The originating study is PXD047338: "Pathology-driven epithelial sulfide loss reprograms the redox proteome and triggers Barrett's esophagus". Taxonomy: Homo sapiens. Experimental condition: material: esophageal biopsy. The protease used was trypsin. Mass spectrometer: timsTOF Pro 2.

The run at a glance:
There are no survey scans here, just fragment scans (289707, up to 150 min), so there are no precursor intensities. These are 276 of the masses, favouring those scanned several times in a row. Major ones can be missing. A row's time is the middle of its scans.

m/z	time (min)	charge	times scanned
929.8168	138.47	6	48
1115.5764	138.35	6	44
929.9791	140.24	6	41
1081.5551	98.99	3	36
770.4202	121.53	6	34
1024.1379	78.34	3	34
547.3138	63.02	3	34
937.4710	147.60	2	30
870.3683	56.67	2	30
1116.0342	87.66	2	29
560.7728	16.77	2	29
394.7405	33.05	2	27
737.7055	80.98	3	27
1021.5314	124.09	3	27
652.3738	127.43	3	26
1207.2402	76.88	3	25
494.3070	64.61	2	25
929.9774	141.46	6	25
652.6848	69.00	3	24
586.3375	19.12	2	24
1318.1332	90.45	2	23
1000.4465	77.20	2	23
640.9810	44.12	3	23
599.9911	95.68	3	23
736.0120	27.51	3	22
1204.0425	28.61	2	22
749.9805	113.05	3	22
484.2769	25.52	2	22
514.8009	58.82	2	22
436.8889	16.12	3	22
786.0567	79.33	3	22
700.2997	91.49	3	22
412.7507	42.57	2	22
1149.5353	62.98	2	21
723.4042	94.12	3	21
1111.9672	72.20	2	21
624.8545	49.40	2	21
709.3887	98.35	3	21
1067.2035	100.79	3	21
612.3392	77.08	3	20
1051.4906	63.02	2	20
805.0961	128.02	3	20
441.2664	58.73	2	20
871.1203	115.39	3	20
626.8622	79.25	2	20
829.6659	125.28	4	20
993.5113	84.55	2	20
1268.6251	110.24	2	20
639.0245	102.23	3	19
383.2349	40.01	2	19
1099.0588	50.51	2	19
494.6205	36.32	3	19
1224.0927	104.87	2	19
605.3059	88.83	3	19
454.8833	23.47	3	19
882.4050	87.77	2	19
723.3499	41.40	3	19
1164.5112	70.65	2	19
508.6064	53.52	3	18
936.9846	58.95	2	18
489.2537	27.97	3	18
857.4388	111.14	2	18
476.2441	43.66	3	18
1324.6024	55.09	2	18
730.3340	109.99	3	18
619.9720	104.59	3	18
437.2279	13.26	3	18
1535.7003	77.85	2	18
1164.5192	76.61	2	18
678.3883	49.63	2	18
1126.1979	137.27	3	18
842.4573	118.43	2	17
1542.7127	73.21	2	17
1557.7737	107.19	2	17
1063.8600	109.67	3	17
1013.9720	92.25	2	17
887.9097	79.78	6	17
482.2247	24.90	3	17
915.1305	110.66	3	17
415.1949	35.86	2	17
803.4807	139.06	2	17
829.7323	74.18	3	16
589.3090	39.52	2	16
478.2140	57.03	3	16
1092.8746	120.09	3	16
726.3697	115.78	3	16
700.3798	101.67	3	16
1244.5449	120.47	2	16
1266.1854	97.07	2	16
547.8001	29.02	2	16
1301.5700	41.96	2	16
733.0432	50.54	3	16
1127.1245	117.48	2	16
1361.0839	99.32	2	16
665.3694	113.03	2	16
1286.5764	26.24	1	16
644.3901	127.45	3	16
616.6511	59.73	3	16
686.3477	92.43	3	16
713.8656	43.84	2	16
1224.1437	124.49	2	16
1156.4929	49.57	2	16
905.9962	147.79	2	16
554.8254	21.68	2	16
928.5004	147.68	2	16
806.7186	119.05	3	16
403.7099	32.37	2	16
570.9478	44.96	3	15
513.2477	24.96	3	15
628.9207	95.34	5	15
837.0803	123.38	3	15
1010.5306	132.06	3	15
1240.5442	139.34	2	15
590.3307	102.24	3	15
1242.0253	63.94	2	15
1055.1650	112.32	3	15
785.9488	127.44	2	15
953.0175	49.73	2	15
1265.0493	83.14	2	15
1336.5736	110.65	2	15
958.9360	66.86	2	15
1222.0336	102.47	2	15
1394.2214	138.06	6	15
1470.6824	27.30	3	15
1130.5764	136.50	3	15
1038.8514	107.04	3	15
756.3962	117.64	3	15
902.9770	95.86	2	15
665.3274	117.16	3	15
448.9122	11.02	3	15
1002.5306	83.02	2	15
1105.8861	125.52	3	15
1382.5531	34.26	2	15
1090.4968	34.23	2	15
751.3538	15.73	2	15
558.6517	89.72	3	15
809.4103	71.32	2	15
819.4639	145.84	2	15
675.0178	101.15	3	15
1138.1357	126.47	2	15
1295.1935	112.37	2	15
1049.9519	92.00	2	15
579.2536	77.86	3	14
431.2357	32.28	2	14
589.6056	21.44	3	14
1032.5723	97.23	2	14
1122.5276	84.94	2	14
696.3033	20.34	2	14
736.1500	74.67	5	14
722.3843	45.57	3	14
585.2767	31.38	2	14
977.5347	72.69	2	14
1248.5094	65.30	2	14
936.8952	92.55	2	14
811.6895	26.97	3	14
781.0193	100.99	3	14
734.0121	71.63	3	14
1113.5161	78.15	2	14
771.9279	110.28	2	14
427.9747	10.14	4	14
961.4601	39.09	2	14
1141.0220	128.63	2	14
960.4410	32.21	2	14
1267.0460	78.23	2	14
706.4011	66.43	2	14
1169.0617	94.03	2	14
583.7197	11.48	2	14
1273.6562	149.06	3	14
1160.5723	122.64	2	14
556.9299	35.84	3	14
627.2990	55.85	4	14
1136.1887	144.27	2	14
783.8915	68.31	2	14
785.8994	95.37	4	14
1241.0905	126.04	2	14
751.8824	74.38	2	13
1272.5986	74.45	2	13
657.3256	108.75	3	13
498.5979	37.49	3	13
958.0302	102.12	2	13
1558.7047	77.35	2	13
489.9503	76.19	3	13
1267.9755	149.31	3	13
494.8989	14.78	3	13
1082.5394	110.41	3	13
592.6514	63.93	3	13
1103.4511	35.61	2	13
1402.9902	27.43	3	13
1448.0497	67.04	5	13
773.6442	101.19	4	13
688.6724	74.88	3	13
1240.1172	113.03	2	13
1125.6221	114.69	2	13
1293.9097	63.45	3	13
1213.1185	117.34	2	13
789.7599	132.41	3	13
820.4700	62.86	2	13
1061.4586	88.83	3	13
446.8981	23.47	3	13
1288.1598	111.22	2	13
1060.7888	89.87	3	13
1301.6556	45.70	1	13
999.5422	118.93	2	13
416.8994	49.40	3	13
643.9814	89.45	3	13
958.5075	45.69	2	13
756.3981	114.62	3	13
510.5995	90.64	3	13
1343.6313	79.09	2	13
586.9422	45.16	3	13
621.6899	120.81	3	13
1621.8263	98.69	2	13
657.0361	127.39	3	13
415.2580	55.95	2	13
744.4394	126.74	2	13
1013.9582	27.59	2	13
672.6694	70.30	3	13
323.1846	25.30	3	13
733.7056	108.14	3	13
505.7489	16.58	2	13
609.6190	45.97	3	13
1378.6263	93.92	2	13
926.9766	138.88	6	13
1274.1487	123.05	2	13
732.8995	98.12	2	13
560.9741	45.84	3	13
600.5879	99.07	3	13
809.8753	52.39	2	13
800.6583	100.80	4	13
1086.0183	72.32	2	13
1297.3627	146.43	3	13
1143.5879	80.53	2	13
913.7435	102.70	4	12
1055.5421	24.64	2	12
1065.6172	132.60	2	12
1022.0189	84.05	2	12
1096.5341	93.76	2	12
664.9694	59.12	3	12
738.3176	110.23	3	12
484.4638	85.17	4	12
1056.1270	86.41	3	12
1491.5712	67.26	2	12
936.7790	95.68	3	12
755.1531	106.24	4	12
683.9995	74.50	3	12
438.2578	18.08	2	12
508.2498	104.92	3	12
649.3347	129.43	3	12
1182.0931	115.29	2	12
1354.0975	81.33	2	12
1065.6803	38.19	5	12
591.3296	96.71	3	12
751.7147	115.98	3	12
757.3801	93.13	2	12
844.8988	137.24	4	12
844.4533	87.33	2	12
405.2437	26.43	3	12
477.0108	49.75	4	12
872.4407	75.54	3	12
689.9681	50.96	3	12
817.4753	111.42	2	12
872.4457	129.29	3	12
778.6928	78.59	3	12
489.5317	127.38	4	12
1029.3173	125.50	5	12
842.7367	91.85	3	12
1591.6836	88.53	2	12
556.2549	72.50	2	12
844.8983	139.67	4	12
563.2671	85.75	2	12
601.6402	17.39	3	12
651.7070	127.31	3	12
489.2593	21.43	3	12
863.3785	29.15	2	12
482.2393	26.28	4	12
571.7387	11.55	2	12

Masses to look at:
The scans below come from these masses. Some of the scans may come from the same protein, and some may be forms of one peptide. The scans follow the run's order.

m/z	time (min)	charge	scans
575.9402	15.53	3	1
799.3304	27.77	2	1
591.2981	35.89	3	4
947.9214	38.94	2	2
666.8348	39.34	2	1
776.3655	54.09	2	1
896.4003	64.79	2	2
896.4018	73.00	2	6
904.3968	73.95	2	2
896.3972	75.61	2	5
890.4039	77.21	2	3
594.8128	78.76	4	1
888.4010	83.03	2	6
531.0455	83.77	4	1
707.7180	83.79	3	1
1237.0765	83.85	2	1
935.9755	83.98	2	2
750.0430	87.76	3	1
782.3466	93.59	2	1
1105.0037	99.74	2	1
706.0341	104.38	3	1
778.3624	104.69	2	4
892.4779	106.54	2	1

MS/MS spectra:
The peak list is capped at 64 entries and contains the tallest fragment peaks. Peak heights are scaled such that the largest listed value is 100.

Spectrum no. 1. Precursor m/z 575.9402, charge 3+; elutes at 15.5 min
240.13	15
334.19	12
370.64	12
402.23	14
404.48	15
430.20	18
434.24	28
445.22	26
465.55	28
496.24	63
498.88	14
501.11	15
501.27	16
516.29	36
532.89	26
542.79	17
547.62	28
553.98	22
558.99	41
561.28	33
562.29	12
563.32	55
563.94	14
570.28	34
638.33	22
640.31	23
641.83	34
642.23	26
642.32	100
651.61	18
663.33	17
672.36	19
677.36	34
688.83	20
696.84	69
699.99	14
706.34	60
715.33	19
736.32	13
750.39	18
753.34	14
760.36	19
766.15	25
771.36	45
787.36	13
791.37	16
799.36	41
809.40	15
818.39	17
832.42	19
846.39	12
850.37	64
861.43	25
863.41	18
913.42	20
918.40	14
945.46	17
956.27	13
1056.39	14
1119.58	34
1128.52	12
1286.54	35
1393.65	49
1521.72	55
Possible sequences:
1) NAEQ[Deamidated]YKDQADKASTR (confidence 0.55)
2) NAEQYKDQADKASTR isolated at M+1 (confidence 0.10)
3) N[Deamidated]AEQYKDQADKASTR (confidence 0.10)
4) NAEQYKDQ[Deamidated]ADKASTR (confidence 0.05)
Marked peaks (first sequence): 434.24 [y4]; 496.24 [y9²⁺]; 641.83 [y11²⁺]; 677.36 [y6]; 706.34 [y12²⁺]; 850.37 [b7]; 863.41 [precursor²⁺]; 1119.58 [y10]; 1393.65 [y12-H2O]

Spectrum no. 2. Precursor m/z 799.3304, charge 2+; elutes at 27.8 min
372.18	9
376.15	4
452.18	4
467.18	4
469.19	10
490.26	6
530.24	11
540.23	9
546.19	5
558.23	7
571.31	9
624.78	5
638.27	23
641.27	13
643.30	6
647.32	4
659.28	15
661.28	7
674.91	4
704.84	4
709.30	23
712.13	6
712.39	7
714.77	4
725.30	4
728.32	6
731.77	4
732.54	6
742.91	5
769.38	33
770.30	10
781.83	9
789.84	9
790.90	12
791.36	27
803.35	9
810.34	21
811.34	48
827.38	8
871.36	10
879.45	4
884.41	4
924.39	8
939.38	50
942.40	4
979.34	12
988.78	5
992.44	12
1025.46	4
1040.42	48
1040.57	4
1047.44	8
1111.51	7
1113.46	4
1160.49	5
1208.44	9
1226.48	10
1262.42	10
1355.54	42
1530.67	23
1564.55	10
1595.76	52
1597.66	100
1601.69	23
Possible sequences:
1) ELEDATETADAM[Dioxidation]NR (confidence 0.85)
Marked peaks: 372.18 [b3]; 469.19 [b4-H2O]; 540.23 [b5-H2O]; 638.27 [y5]; 641.27 [b6-H2O]; 659.28 [b6]; 709.30 [y6]; 810.34 [y7]; 871.36 [b8-H2O]; 939.38 [y8]; 942.40 [b9-H2O]; 1040.42 [y9]; 1226.48 [y11]; 1355.54 [y12]; 1597.66 [precursor]

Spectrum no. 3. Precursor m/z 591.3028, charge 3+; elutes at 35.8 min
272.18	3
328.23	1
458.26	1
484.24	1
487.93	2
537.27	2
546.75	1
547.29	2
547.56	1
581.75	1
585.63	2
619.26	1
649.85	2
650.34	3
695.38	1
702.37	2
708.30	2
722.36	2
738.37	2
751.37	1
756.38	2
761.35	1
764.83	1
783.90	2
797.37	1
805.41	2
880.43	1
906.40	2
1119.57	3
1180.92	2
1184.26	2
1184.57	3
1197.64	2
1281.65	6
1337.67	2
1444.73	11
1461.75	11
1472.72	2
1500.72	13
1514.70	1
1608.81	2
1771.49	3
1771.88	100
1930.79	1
Possible sequences:
1) YFYTSVSRPGRGEPR (confidence 0.90)
Marked peaks: 272.18 [y2]; 547.29 [y10-NH3²⁺]; 585.63 [precursor-NH3³⁺]; 649.85 [y12²⁺]; 761.35 [b6]; 1197.64 [y11]; 1281.65 [y12-NH3]; 1444.73 [y13-NH3]; 1461.75 [y13]; 1472.72 [a13]; 1500.72 [b13]; 1608.81 [y14]; 1771.88 [precursor]

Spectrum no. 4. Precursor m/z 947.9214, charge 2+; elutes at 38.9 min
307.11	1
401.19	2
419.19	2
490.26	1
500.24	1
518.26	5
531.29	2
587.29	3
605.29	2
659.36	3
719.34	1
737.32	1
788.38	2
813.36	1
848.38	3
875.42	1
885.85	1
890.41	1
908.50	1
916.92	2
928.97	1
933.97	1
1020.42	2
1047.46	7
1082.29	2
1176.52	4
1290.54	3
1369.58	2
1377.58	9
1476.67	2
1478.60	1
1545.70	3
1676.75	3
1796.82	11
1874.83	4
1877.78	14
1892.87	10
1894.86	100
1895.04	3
Possible sequences:
1) AM[Oxidation]SLVSNEGDSEQNEIR (confidence 0.99)
Marked peaks: 401.19 [b4-H2O]; 419.19 [b4]; 518.26 [b5]; 531.29 [y4]; 587.29 [b6-H2O]; 605.29 [b6]; 659.36 [y5]; 719.34 [b7]; 788.38 [y6]; 848.38 [b8]; 875.42 [y7]; 1020.42 [b10]; 1047.46 [y9]; 1176.52 [y10]; 1290.54 [y11]; 1377.58 [y12]; 1476.67 [y13]; 1478.60 [b14]; 1676.75 [y15]

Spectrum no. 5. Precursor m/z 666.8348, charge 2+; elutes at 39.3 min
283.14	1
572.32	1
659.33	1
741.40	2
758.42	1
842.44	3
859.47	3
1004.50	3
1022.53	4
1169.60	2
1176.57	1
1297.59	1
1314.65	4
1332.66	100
Relative to scan 3, this peptide measures about 439.23 Da lighter. Shifted by that mass: scan 3's y11 to 758.42 (y7 here), y13 to 1022.53 (y9 here), y14 to 1169.60 (y10 here).
Possible sequences:
1) YFYTSVSRPGR (confidence 0.99)
Marked peaks: 283.14 [a2]; 741.40 [y7-NH3]; 758.42 [y7]; 842.44 [y8-NH3]; 859.47 [y8]; 1022.53 [y9]; 1169.60 [y10]; 1332.66 [precursor]

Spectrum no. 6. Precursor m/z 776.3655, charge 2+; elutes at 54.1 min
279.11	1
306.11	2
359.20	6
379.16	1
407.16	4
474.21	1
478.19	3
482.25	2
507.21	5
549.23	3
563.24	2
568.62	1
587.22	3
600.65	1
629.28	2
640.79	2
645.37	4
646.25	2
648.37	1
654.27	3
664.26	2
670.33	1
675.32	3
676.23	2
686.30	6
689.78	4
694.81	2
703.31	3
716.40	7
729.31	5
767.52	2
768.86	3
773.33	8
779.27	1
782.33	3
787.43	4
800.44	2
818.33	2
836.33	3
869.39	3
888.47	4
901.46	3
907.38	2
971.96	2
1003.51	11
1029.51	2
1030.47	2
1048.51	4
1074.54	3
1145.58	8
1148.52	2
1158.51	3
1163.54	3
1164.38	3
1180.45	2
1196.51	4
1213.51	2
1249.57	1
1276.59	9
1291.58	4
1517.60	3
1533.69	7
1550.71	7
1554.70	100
Possible sequences:
1) SW[Dioxidation]TAADTAAQITQR (confidence 0.90)
Marked peaks: 306.11 [b2]; 379.16 [a3]; 407.16 [b3]; 478.19 [b4]; 549.23 [b5]; 645.37 [y5]; 646.25 [b6-H2O]; 664.26 [b6]; 716.40 [y6]; 787.43 [y7]; 818.33 [b8-H2O]; 836.33 [b8]; 888.47 [y8]; 907.38 [b9]; 1003.51 [y9]; 1074.54 [y10]; 1145.58 [y11]; 1148.52 [b11]; 1249.57 [b12]

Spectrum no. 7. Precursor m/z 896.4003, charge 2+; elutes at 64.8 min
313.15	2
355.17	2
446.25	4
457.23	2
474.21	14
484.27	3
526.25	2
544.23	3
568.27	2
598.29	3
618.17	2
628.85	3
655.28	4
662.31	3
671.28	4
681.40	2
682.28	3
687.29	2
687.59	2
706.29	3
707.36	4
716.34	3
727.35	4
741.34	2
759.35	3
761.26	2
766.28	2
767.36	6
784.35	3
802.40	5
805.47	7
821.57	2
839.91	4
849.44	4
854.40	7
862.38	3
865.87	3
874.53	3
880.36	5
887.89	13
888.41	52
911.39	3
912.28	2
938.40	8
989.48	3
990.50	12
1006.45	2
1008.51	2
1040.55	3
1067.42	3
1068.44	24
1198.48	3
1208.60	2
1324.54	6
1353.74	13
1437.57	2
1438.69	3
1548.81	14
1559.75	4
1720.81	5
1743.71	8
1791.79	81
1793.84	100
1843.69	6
Possible sequences:
1) APWIEQEGPEYW[Oxidation]DR (confidence 0.35)
Marked peaks: 355.17 [b3]; 474.21 [y3-H2O]; 655.28 [y4]; 707.36 [b6-H2O]; 854.40 [b7]; 887.89 [precursor-NH3²⁺]; 938.40 [y7]; 1067.42 [y8]; 1324.54 [y10]; 1791.79 [precursor]

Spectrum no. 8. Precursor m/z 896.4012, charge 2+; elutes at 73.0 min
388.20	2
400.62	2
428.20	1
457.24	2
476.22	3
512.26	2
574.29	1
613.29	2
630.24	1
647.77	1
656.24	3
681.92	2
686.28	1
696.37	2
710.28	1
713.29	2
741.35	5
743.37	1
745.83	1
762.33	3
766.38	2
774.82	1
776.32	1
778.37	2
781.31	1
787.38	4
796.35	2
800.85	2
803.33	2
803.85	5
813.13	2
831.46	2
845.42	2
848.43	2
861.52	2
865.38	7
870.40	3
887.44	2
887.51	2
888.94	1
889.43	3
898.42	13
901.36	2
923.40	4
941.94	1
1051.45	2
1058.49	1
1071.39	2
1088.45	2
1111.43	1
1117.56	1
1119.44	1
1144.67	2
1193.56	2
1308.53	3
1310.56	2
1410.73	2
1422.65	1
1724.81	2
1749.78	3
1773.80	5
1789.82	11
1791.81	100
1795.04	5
Possible sequences:
1) APW[Oxidation]IEQEGPEYWDR (confidence 0.30)
2) AP[Oxidation]WIEQEGPEYWDR (confidence 0.10)
Marked peaks (first sequence): 476.22 [y3]; 613.29 [b5]; 741.35 [b6]; 803.85 [y12-NH3²⁺]; 865.38 [y6]; 870.40 [b7]; 1051.45 [y8]; 1308.53 [y10]

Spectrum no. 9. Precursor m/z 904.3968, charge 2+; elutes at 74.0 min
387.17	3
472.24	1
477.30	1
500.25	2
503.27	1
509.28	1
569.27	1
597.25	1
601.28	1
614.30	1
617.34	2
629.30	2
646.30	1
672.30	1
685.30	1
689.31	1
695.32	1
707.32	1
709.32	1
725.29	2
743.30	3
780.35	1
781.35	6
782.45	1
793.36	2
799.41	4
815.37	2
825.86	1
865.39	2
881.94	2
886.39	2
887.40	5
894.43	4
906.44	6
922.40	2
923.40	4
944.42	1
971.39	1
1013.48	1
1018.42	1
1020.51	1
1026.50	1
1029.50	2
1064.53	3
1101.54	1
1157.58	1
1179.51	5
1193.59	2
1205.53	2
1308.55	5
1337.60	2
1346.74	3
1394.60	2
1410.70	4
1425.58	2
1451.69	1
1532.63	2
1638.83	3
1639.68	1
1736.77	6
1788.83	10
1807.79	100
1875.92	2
Possible sequences:
1) APW[Dioxidation]IEQEGPEYWDR (confidence 0.40)
Marked peaks: 387.17 [b3]; 500.25 [b4]; 629.30 [b5]; 865.39 [y6]; 886.39 [b7]; 922.40 [y7]; 1179.51 [y9]; 1308.55 [y10]; 1639.68 [y12]; 1736.77 [y13]; 1807.79 [precursor]

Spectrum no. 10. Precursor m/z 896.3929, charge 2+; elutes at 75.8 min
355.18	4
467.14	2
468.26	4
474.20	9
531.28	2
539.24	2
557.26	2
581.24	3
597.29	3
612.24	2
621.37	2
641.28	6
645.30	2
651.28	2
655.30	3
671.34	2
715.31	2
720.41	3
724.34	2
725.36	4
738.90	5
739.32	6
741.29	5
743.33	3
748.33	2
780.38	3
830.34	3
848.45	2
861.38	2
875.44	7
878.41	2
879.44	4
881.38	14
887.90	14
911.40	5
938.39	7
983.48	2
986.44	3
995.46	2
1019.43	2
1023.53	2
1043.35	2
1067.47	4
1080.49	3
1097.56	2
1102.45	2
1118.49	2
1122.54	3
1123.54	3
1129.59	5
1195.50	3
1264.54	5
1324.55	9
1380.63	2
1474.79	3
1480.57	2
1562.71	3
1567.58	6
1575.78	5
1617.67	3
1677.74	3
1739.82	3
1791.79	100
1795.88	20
Possible sequences:
1) APWIEQEGPEYW[Oxidation]DR (confidence 0.55)
2) APWIEQEGP[Oxidation]EYWDR (confidence 0.15)
Marked peaks (first sequence): 355.18 [b3]; 468.26 [b4]; 474.20 [y3-H2O]; 725.36 [b6]; 881.38 [y6]; 887.90 [precursor-NH3²⁺]; 938.39 [y7]; 1195.50 [y9]; 1324.55 [y10]; 1617.67 [b13]; 1791.79 [precursor]

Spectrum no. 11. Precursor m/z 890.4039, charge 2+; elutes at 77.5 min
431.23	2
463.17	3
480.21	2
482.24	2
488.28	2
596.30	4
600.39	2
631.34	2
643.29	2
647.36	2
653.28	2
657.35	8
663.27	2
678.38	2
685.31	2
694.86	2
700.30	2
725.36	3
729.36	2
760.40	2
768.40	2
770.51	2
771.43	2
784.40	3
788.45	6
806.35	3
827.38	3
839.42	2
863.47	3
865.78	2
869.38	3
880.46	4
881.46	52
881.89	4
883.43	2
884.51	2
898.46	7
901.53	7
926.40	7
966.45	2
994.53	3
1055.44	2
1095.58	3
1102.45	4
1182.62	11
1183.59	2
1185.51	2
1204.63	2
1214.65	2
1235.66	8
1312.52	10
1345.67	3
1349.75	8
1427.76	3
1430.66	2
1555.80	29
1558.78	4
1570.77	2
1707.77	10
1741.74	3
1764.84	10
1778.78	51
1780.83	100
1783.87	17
Possible sequences:
1) APWIEQEGPEYW[Trp->Kynurenin]DR (confidence 0.40)
Marked peaks: 480.21 [y3]; 643.29 [y4]; 725.36 [b6]; 806.35 [y12²⁺]; 869.38 [y6]; 881.89 [precursor-NH3²⁺]; 926.40 [y7]; 1055.44 [y8]; 1312.52 [y10]

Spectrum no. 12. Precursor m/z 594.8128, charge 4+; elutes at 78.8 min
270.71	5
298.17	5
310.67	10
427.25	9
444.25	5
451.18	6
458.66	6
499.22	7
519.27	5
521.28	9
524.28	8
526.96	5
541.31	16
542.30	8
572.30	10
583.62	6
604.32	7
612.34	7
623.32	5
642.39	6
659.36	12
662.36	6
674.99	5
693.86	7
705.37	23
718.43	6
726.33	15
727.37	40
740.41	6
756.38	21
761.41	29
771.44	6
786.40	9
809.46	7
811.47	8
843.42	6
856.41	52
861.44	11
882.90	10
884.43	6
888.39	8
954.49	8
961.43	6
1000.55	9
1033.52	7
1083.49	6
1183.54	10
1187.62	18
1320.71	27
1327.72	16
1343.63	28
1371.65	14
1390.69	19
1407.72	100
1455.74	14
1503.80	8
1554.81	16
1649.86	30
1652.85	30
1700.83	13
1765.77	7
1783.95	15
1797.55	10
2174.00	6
Possible sequences:
1) KGQLNADEISLRPAQSFLM[Oxidation]NK (confidence 0.90)
Marked peaks: 521.28 [y4]; 524.28 [b5-NH3]; 541.31 [b5]; 604.32 [y10²⁺]; 612.34 [b6]; 727.37 [b7]; 856.41 [b8]; 954.49 [y8]; 1033.52 [y9-H2O]; 1320.71 [y11]; 1390.69 [y12-NH3]; 1407.72 [y12]; 1503.80 [y13-NH3]; 1649.86 [y14]

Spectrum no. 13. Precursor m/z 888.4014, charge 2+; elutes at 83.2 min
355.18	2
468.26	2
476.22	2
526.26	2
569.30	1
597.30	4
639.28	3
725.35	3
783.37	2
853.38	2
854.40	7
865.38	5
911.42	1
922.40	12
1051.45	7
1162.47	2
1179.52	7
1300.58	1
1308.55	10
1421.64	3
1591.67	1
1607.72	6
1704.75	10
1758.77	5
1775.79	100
Possible sequences:
1) APWIEQEGPEYWDR (confidence 0.99)
Marked peaks: 355.18 [b3]; 468.26 [b4]; 476.22 [y3]; 526.26 [int. PWIE]; 597.30 [b5]; 639.28 [y4]; 725.35 [b6]; 783.37 [int. PWIEQE]; 854.40 [b7]; 865.38 [y6]; 911.42 [b8]; 922.40 [y7]; 1051.45 [y8]; 1162.47 [y9-NH3]; 1179.52 [y9]; 1300.58 [b11]; 1308.55 [y10]; 1421.64 [y11]; 1607.72 [y12]; 1704.75 [y13]; 1775.79 [precursor]

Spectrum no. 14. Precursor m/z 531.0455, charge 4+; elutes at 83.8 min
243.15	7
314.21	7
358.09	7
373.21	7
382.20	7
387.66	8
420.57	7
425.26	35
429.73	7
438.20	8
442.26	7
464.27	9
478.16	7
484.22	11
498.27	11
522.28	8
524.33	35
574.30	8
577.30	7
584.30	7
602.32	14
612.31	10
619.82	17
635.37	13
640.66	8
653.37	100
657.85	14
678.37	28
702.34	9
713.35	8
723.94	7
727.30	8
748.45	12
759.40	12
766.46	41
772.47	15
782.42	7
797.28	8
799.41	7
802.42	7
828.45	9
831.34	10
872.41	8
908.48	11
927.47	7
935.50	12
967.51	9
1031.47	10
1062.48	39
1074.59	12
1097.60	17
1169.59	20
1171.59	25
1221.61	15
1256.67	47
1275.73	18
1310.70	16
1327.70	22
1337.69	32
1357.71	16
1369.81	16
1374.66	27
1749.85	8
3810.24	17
Possible sequences:
1) ALKENKDQLESVLEVLHR (confidence 0.90)
Marked peaks: 425.26 [y3]; 442.26 [b4]; 524.33 [y4]; 619.82 [b11-H2O²⁺]; 635.37 [y5-H2O]; 653.37 [y5]; 678.37 [b12²⁺]; 748.45 [y6-H2O]; 766.46 [y6]; 782.42 [b7-NH3]; 799.41 [b14²⁺]; 927.47 [b8]; 1169.59 [b10]; 1256.67 [b11]; 1337.69 [b12-H2O]

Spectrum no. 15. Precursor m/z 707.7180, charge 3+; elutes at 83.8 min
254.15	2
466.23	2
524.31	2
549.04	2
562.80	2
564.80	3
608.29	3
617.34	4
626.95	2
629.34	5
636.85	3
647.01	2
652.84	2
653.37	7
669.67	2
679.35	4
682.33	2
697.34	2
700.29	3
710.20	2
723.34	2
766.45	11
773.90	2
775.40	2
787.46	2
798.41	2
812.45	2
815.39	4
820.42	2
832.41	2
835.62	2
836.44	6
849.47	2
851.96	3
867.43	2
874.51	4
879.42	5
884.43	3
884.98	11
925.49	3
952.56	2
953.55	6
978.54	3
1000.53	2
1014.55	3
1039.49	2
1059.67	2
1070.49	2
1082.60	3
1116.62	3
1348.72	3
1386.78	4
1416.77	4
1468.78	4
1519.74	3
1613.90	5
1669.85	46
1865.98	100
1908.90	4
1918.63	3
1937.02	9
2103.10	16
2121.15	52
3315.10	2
Possible sequences:
1) ALKENKDQLESVLEVLHR (confidence 0.60)
Marked peaks: 254.15 [y4-NH3²⁺]; 653.37 [y5]; 766.45 [y6]; 952.56 [y8]; 1468.78 [b13]; 1937.02 [y16]; 2121.15 [precursor]

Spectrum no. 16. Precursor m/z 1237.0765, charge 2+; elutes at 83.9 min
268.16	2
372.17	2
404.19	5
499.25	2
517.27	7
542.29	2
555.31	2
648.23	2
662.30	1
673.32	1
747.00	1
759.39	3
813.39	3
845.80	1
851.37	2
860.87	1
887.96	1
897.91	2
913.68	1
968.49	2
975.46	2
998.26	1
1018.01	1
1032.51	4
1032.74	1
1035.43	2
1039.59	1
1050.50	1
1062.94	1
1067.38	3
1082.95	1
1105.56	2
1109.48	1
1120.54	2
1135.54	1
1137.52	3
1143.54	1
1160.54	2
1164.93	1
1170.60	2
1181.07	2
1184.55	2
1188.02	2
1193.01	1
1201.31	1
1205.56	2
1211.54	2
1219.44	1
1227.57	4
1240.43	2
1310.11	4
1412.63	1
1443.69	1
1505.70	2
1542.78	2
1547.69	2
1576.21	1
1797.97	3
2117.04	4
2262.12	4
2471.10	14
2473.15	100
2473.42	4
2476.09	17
Possible sequences:
1) IAQLEEELEEEQGN[Deamidated]TELINDR (confidence 0.85)
Marked peaks: 404.19 [y3]; 499.25 [y4-H2O]; 517.27 [y4]; 555.31 [b5]; 759.39 [y6]; 813.39 [b7]; 975.46 [y8]; 1032.51 [y9]; 1143.54 [y10-NH3]; 1160.54 [y10]; 1184.55 [b10]; 1547.69 [y13]; 2473.15 [precursor]

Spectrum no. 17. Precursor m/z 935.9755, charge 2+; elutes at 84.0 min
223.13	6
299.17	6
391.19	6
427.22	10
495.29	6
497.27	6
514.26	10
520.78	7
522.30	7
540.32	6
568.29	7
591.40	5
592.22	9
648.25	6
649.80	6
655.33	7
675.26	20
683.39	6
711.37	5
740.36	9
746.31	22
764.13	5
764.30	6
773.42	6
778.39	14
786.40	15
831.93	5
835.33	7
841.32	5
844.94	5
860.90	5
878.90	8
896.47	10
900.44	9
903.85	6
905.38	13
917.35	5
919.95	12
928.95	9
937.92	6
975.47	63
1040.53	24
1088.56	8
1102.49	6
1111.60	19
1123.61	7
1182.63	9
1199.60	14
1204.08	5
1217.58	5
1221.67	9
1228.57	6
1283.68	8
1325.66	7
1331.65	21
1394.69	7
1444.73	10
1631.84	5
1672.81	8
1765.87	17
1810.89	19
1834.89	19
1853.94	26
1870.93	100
Possible sequences:
1) ANLQIDQIN[Deamidated]TDLNLER (confidence 0.40)
2) ANLQIDQINTDLN[Deamidated]LER (confidence 0.15)
Marked peaks (first sequence): 299.17 [b3]; 427.22 [b4]; 514.26 [y4-NH3]; 522.30 [b5-H2O]; 540.32 [b5]; 655.33 [b6]; 778.39 [y13-NH3²⁺]; 896.47 [b8]; 900.44 [y15²⁺]; 975.47 [y8]; 1088.56 [y9]; 1199.60 [y10-NH3]; 1331.65 [y11]; 1444.73 [y12]; 1870.93 [precursor]

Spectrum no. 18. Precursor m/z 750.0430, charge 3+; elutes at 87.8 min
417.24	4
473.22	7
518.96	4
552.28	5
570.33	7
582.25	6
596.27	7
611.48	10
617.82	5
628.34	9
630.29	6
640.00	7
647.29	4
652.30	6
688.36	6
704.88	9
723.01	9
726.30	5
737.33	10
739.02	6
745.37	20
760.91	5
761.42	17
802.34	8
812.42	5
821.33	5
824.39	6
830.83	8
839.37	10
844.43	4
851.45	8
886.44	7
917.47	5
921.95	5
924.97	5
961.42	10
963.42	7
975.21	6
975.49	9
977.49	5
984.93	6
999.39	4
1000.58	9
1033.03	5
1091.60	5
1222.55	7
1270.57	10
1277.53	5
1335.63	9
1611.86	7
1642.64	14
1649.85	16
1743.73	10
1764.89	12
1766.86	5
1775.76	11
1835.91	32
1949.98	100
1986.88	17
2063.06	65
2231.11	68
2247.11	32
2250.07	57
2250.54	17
Possible sequences:
1) GQLNADEISLRPAQSFLM[Oxidation]NK (confidence 0.90)
Marked peaks: 582.25 [b6-NH3]; 688.36 [y18³⁺]; 760.91 [y13²⁺]; 824.39 [b8-NH3]; 975.49 [y17²⁺]; 1649.85 [y14]; 1764.89 [y15]; 1835.91 [y16]; 1949.98 [y17]; 2063.06 [y18]

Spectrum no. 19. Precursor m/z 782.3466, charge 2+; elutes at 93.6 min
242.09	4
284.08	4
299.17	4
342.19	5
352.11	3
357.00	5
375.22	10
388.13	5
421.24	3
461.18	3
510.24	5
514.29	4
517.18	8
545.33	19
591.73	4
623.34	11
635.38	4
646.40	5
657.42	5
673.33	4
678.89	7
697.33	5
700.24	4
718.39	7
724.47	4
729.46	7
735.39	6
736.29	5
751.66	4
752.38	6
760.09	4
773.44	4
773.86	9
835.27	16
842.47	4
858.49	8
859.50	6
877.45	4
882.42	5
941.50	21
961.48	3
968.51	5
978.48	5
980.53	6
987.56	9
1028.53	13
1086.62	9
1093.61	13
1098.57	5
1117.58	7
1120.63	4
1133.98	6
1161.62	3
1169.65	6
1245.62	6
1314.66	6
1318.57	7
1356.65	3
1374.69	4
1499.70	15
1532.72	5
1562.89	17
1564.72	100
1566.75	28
Possible sequences:
1) [Acetyl]-M[Oxidation]EEEEEAIGLLDK (confidence 0.90)
Marked peaks: 375.22 [y3]; 421.24 [y8-NH3²⁺]; 545.33 [y5]; 729.46 [y7]; 835.27 [b6]; 858.49 [y8]; 1098.57 [y10-H2O]; 1245.62 [y11]; 1356.65 [y12-H2O]

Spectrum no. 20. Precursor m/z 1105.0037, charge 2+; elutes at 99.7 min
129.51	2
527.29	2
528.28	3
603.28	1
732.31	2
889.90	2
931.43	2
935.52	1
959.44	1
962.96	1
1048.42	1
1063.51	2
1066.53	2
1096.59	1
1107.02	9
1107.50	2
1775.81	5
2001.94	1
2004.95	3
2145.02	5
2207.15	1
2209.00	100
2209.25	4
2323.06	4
Possible sequences:
1) SPYSPAEEDALFM[Oxidation]DLPTGPR (confidence 0.60)
Marked peaks: 527.29 [y5]; 603.28 [b6]; 732.31 [b7]; 931.43 [y17²⁺]; 2209.00 [precursor]

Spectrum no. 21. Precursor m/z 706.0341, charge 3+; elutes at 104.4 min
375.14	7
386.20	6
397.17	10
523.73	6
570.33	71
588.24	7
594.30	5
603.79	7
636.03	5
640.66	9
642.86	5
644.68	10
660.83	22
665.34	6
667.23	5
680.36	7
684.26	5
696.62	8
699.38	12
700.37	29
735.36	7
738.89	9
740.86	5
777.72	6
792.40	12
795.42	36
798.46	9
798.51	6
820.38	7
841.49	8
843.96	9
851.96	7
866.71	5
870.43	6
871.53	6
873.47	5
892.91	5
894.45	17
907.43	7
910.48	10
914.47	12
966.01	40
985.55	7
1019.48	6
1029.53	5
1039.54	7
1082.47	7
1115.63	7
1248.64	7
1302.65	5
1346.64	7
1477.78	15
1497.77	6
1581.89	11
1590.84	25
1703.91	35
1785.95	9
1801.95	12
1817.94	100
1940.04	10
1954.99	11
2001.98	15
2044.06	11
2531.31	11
Possible sequences:
1) ANIDILRPYFDVEPAQVR (confidence 0.90)
Marked peaks: 397.17 [b4-NH3]; 570.33 [y5]; 603.79 [y10-NH3²⁺]; 660.83 [y11²⁺]; 699.38 [y6]; 700.37 [precursor-NH3³⁺]; 738.89 [y12²⁺]; 795.42 [y13²⁺]; 798.46 [y7]; 851.96 [y14²⁺]; 966.01 [y16²⁺]; 1302.65 [y11-H2O]; 1817.94 [y15]

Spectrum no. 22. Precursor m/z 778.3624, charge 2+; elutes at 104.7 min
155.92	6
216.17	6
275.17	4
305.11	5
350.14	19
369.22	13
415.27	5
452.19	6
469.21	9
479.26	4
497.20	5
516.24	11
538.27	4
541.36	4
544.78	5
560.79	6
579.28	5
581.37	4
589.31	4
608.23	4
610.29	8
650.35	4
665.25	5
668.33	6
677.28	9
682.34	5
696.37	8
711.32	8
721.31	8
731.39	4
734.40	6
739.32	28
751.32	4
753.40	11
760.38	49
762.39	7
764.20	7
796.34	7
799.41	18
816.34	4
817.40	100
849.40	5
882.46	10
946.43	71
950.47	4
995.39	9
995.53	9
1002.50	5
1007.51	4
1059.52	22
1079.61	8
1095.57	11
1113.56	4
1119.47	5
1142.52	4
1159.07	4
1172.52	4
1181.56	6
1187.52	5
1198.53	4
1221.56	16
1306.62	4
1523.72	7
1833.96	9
Possible sequences:
1) SDFFLEGPFM[Oxidation]PPR (confidence 0.99)
Marked peaks: 350.14 [b3]; 369.22 [y3]; 497.20 [b4]; 610.29 [b5]; 668.33 [y11-H2O²⁺]; 721.31 [b6-H2O]; 739.32 [b6]; 753.40 [y7-CH4SO]; 760.38 [y6]; 796.34 [b7]; 817.40 [y7]; 946.43 [y8]; 995.53 [y9-CH4SO]; 1059.52 [y9]; 1187.52 [b10]

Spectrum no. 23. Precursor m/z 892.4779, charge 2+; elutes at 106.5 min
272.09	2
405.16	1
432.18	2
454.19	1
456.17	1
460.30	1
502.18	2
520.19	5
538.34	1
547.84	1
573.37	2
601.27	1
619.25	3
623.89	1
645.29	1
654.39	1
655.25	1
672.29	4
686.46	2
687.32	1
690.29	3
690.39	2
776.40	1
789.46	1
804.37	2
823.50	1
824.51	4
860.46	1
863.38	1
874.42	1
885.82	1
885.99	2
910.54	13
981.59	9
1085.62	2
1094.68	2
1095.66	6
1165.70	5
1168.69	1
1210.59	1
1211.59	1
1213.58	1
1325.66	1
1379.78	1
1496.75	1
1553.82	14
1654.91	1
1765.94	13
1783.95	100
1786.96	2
Possible sequences:
1) ETSSDVALASHILTALR (confidence 0.99)
Marked peaks: 405.16 [b4]; 502.18 [b5-H2O]; 520.19 [b5]; 547.84 [y10²⁺]; 573.37 [y5]; 619.25 [b6]; 623.89 [y12-H2O²⁺]; 672.29 [b7-H2O]; 686.46 [y6]; 690.29 [b7]; 823.50 [y7]; 874.42 [b9]; 910.54 [y8]; 981.59 [y9]; 1094.68 [y10]; 1165.70 [y11]; 1211.59 [b12]; 1379.78 [y13]; 1496.75 [b15]; 1654.91 [y16]; 1783.95 [precursor]

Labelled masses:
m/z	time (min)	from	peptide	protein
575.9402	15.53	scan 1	NAEQ[Deamidated]YKDQADKASTR (modification uncertain)	MYH9
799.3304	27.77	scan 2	ELEDATETADAM[Dioxidation]NR	MYH9
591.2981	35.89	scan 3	YFYTSVSRPGRGEPR	HLA-B
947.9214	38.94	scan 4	AM[Oxidation]SLVSNEGDSEQNEIR	ITPR2
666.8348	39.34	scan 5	YFYTSVSRPGR	HLA-B
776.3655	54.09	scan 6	SW[Dioxidation]TAADTAAQITQR	HLA-B (or a close relative)
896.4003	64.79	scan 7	APWIEQEGPEYW[Oxidation]DR (only a guess)	HLA-B, if the peptide is right
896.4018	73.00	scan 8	APW[Oxidation]IEQEGPEYWDR (only a guess)	HLA-B, if the peptide is right
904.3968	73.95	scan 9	APW[Dioxidation]IEQEGPEYWDR (only a guess)	HLA-B, if the peptide is right
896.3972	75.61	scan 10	APWIEQEGPEYW[Oxidation]DR (uncertain)	HLA-B, if the peptide is right
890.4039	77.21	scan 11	APWIEQEGPEYW[Trp->Kynurenin]DR (only a guess)	HLA-B, if the peptide is right
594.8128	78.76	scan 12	KGQLNADEISLRPAQSFLM[Oxidation]NK	EIF4G2
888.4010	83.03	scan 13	APWIEQEGPEYWDR	HLA-B
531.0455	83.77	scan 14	ALKENKDQLESVLEVLHR	PLEKHA7
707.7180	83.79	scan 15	ALKENKDQLESVLEVLHR (uncertain)	PLEKHA7, if the peptide is right
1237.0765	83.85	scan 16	IAQLEEELEEEQGN[Deamidated]TELINDR	MYH9
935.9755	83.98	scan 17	ANLQIDQIN[Deamidated]TDLNLER (only a guess)	MYH9, if the peptide is right
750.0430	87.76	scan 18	GQLNADEISLRPAQSFLM[Oxidation]NK	EIF4G2
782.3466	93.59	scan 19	[Acetyl]-M[Oxidation]EEEEEAIGLLDK	ABR
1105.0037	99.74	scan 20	SPYSPAEEDALFM[Oxidation]DLPTGPR (uncertain)	PLEKHA7, if the peptide is right
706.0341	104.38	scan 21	ANIDILRPYFDVEPAQVR	YIPF3
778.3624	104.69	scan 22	SDFFLEGPFM[Oxidation]PPR	EIF4G2
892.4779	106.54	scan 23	ETSSDVALASHILTALR	DFFA

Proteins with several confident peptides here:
- Scans 1, 2 and 16: 3 peptides of Myosin-9 (MYH9, P35579). These scans cover residues 1731-1751, 1857-1871 and 1899-1912 of its 1960 residues. Scan 17 may belong here too.
- Scans 3, 5, 6 and 13: 4 peptides of HLA class I histocompatibility antigen, B alpha chain (HLA-B, P01889). These scans cover residues 31-45, 73-86 and 156-169 of its 362 residues. 1 of the peptides could also come from a close relative. Scans 7, 8, 9, 10 and 11 may belong here too.
- Scans 12, 18 and 22: 3 peptides of Eukaryotic translation initiation factor 4 gamma 2 (EIF4G2, P78344). These scans cover residues 348-360 and 464-484 of its 907 residues.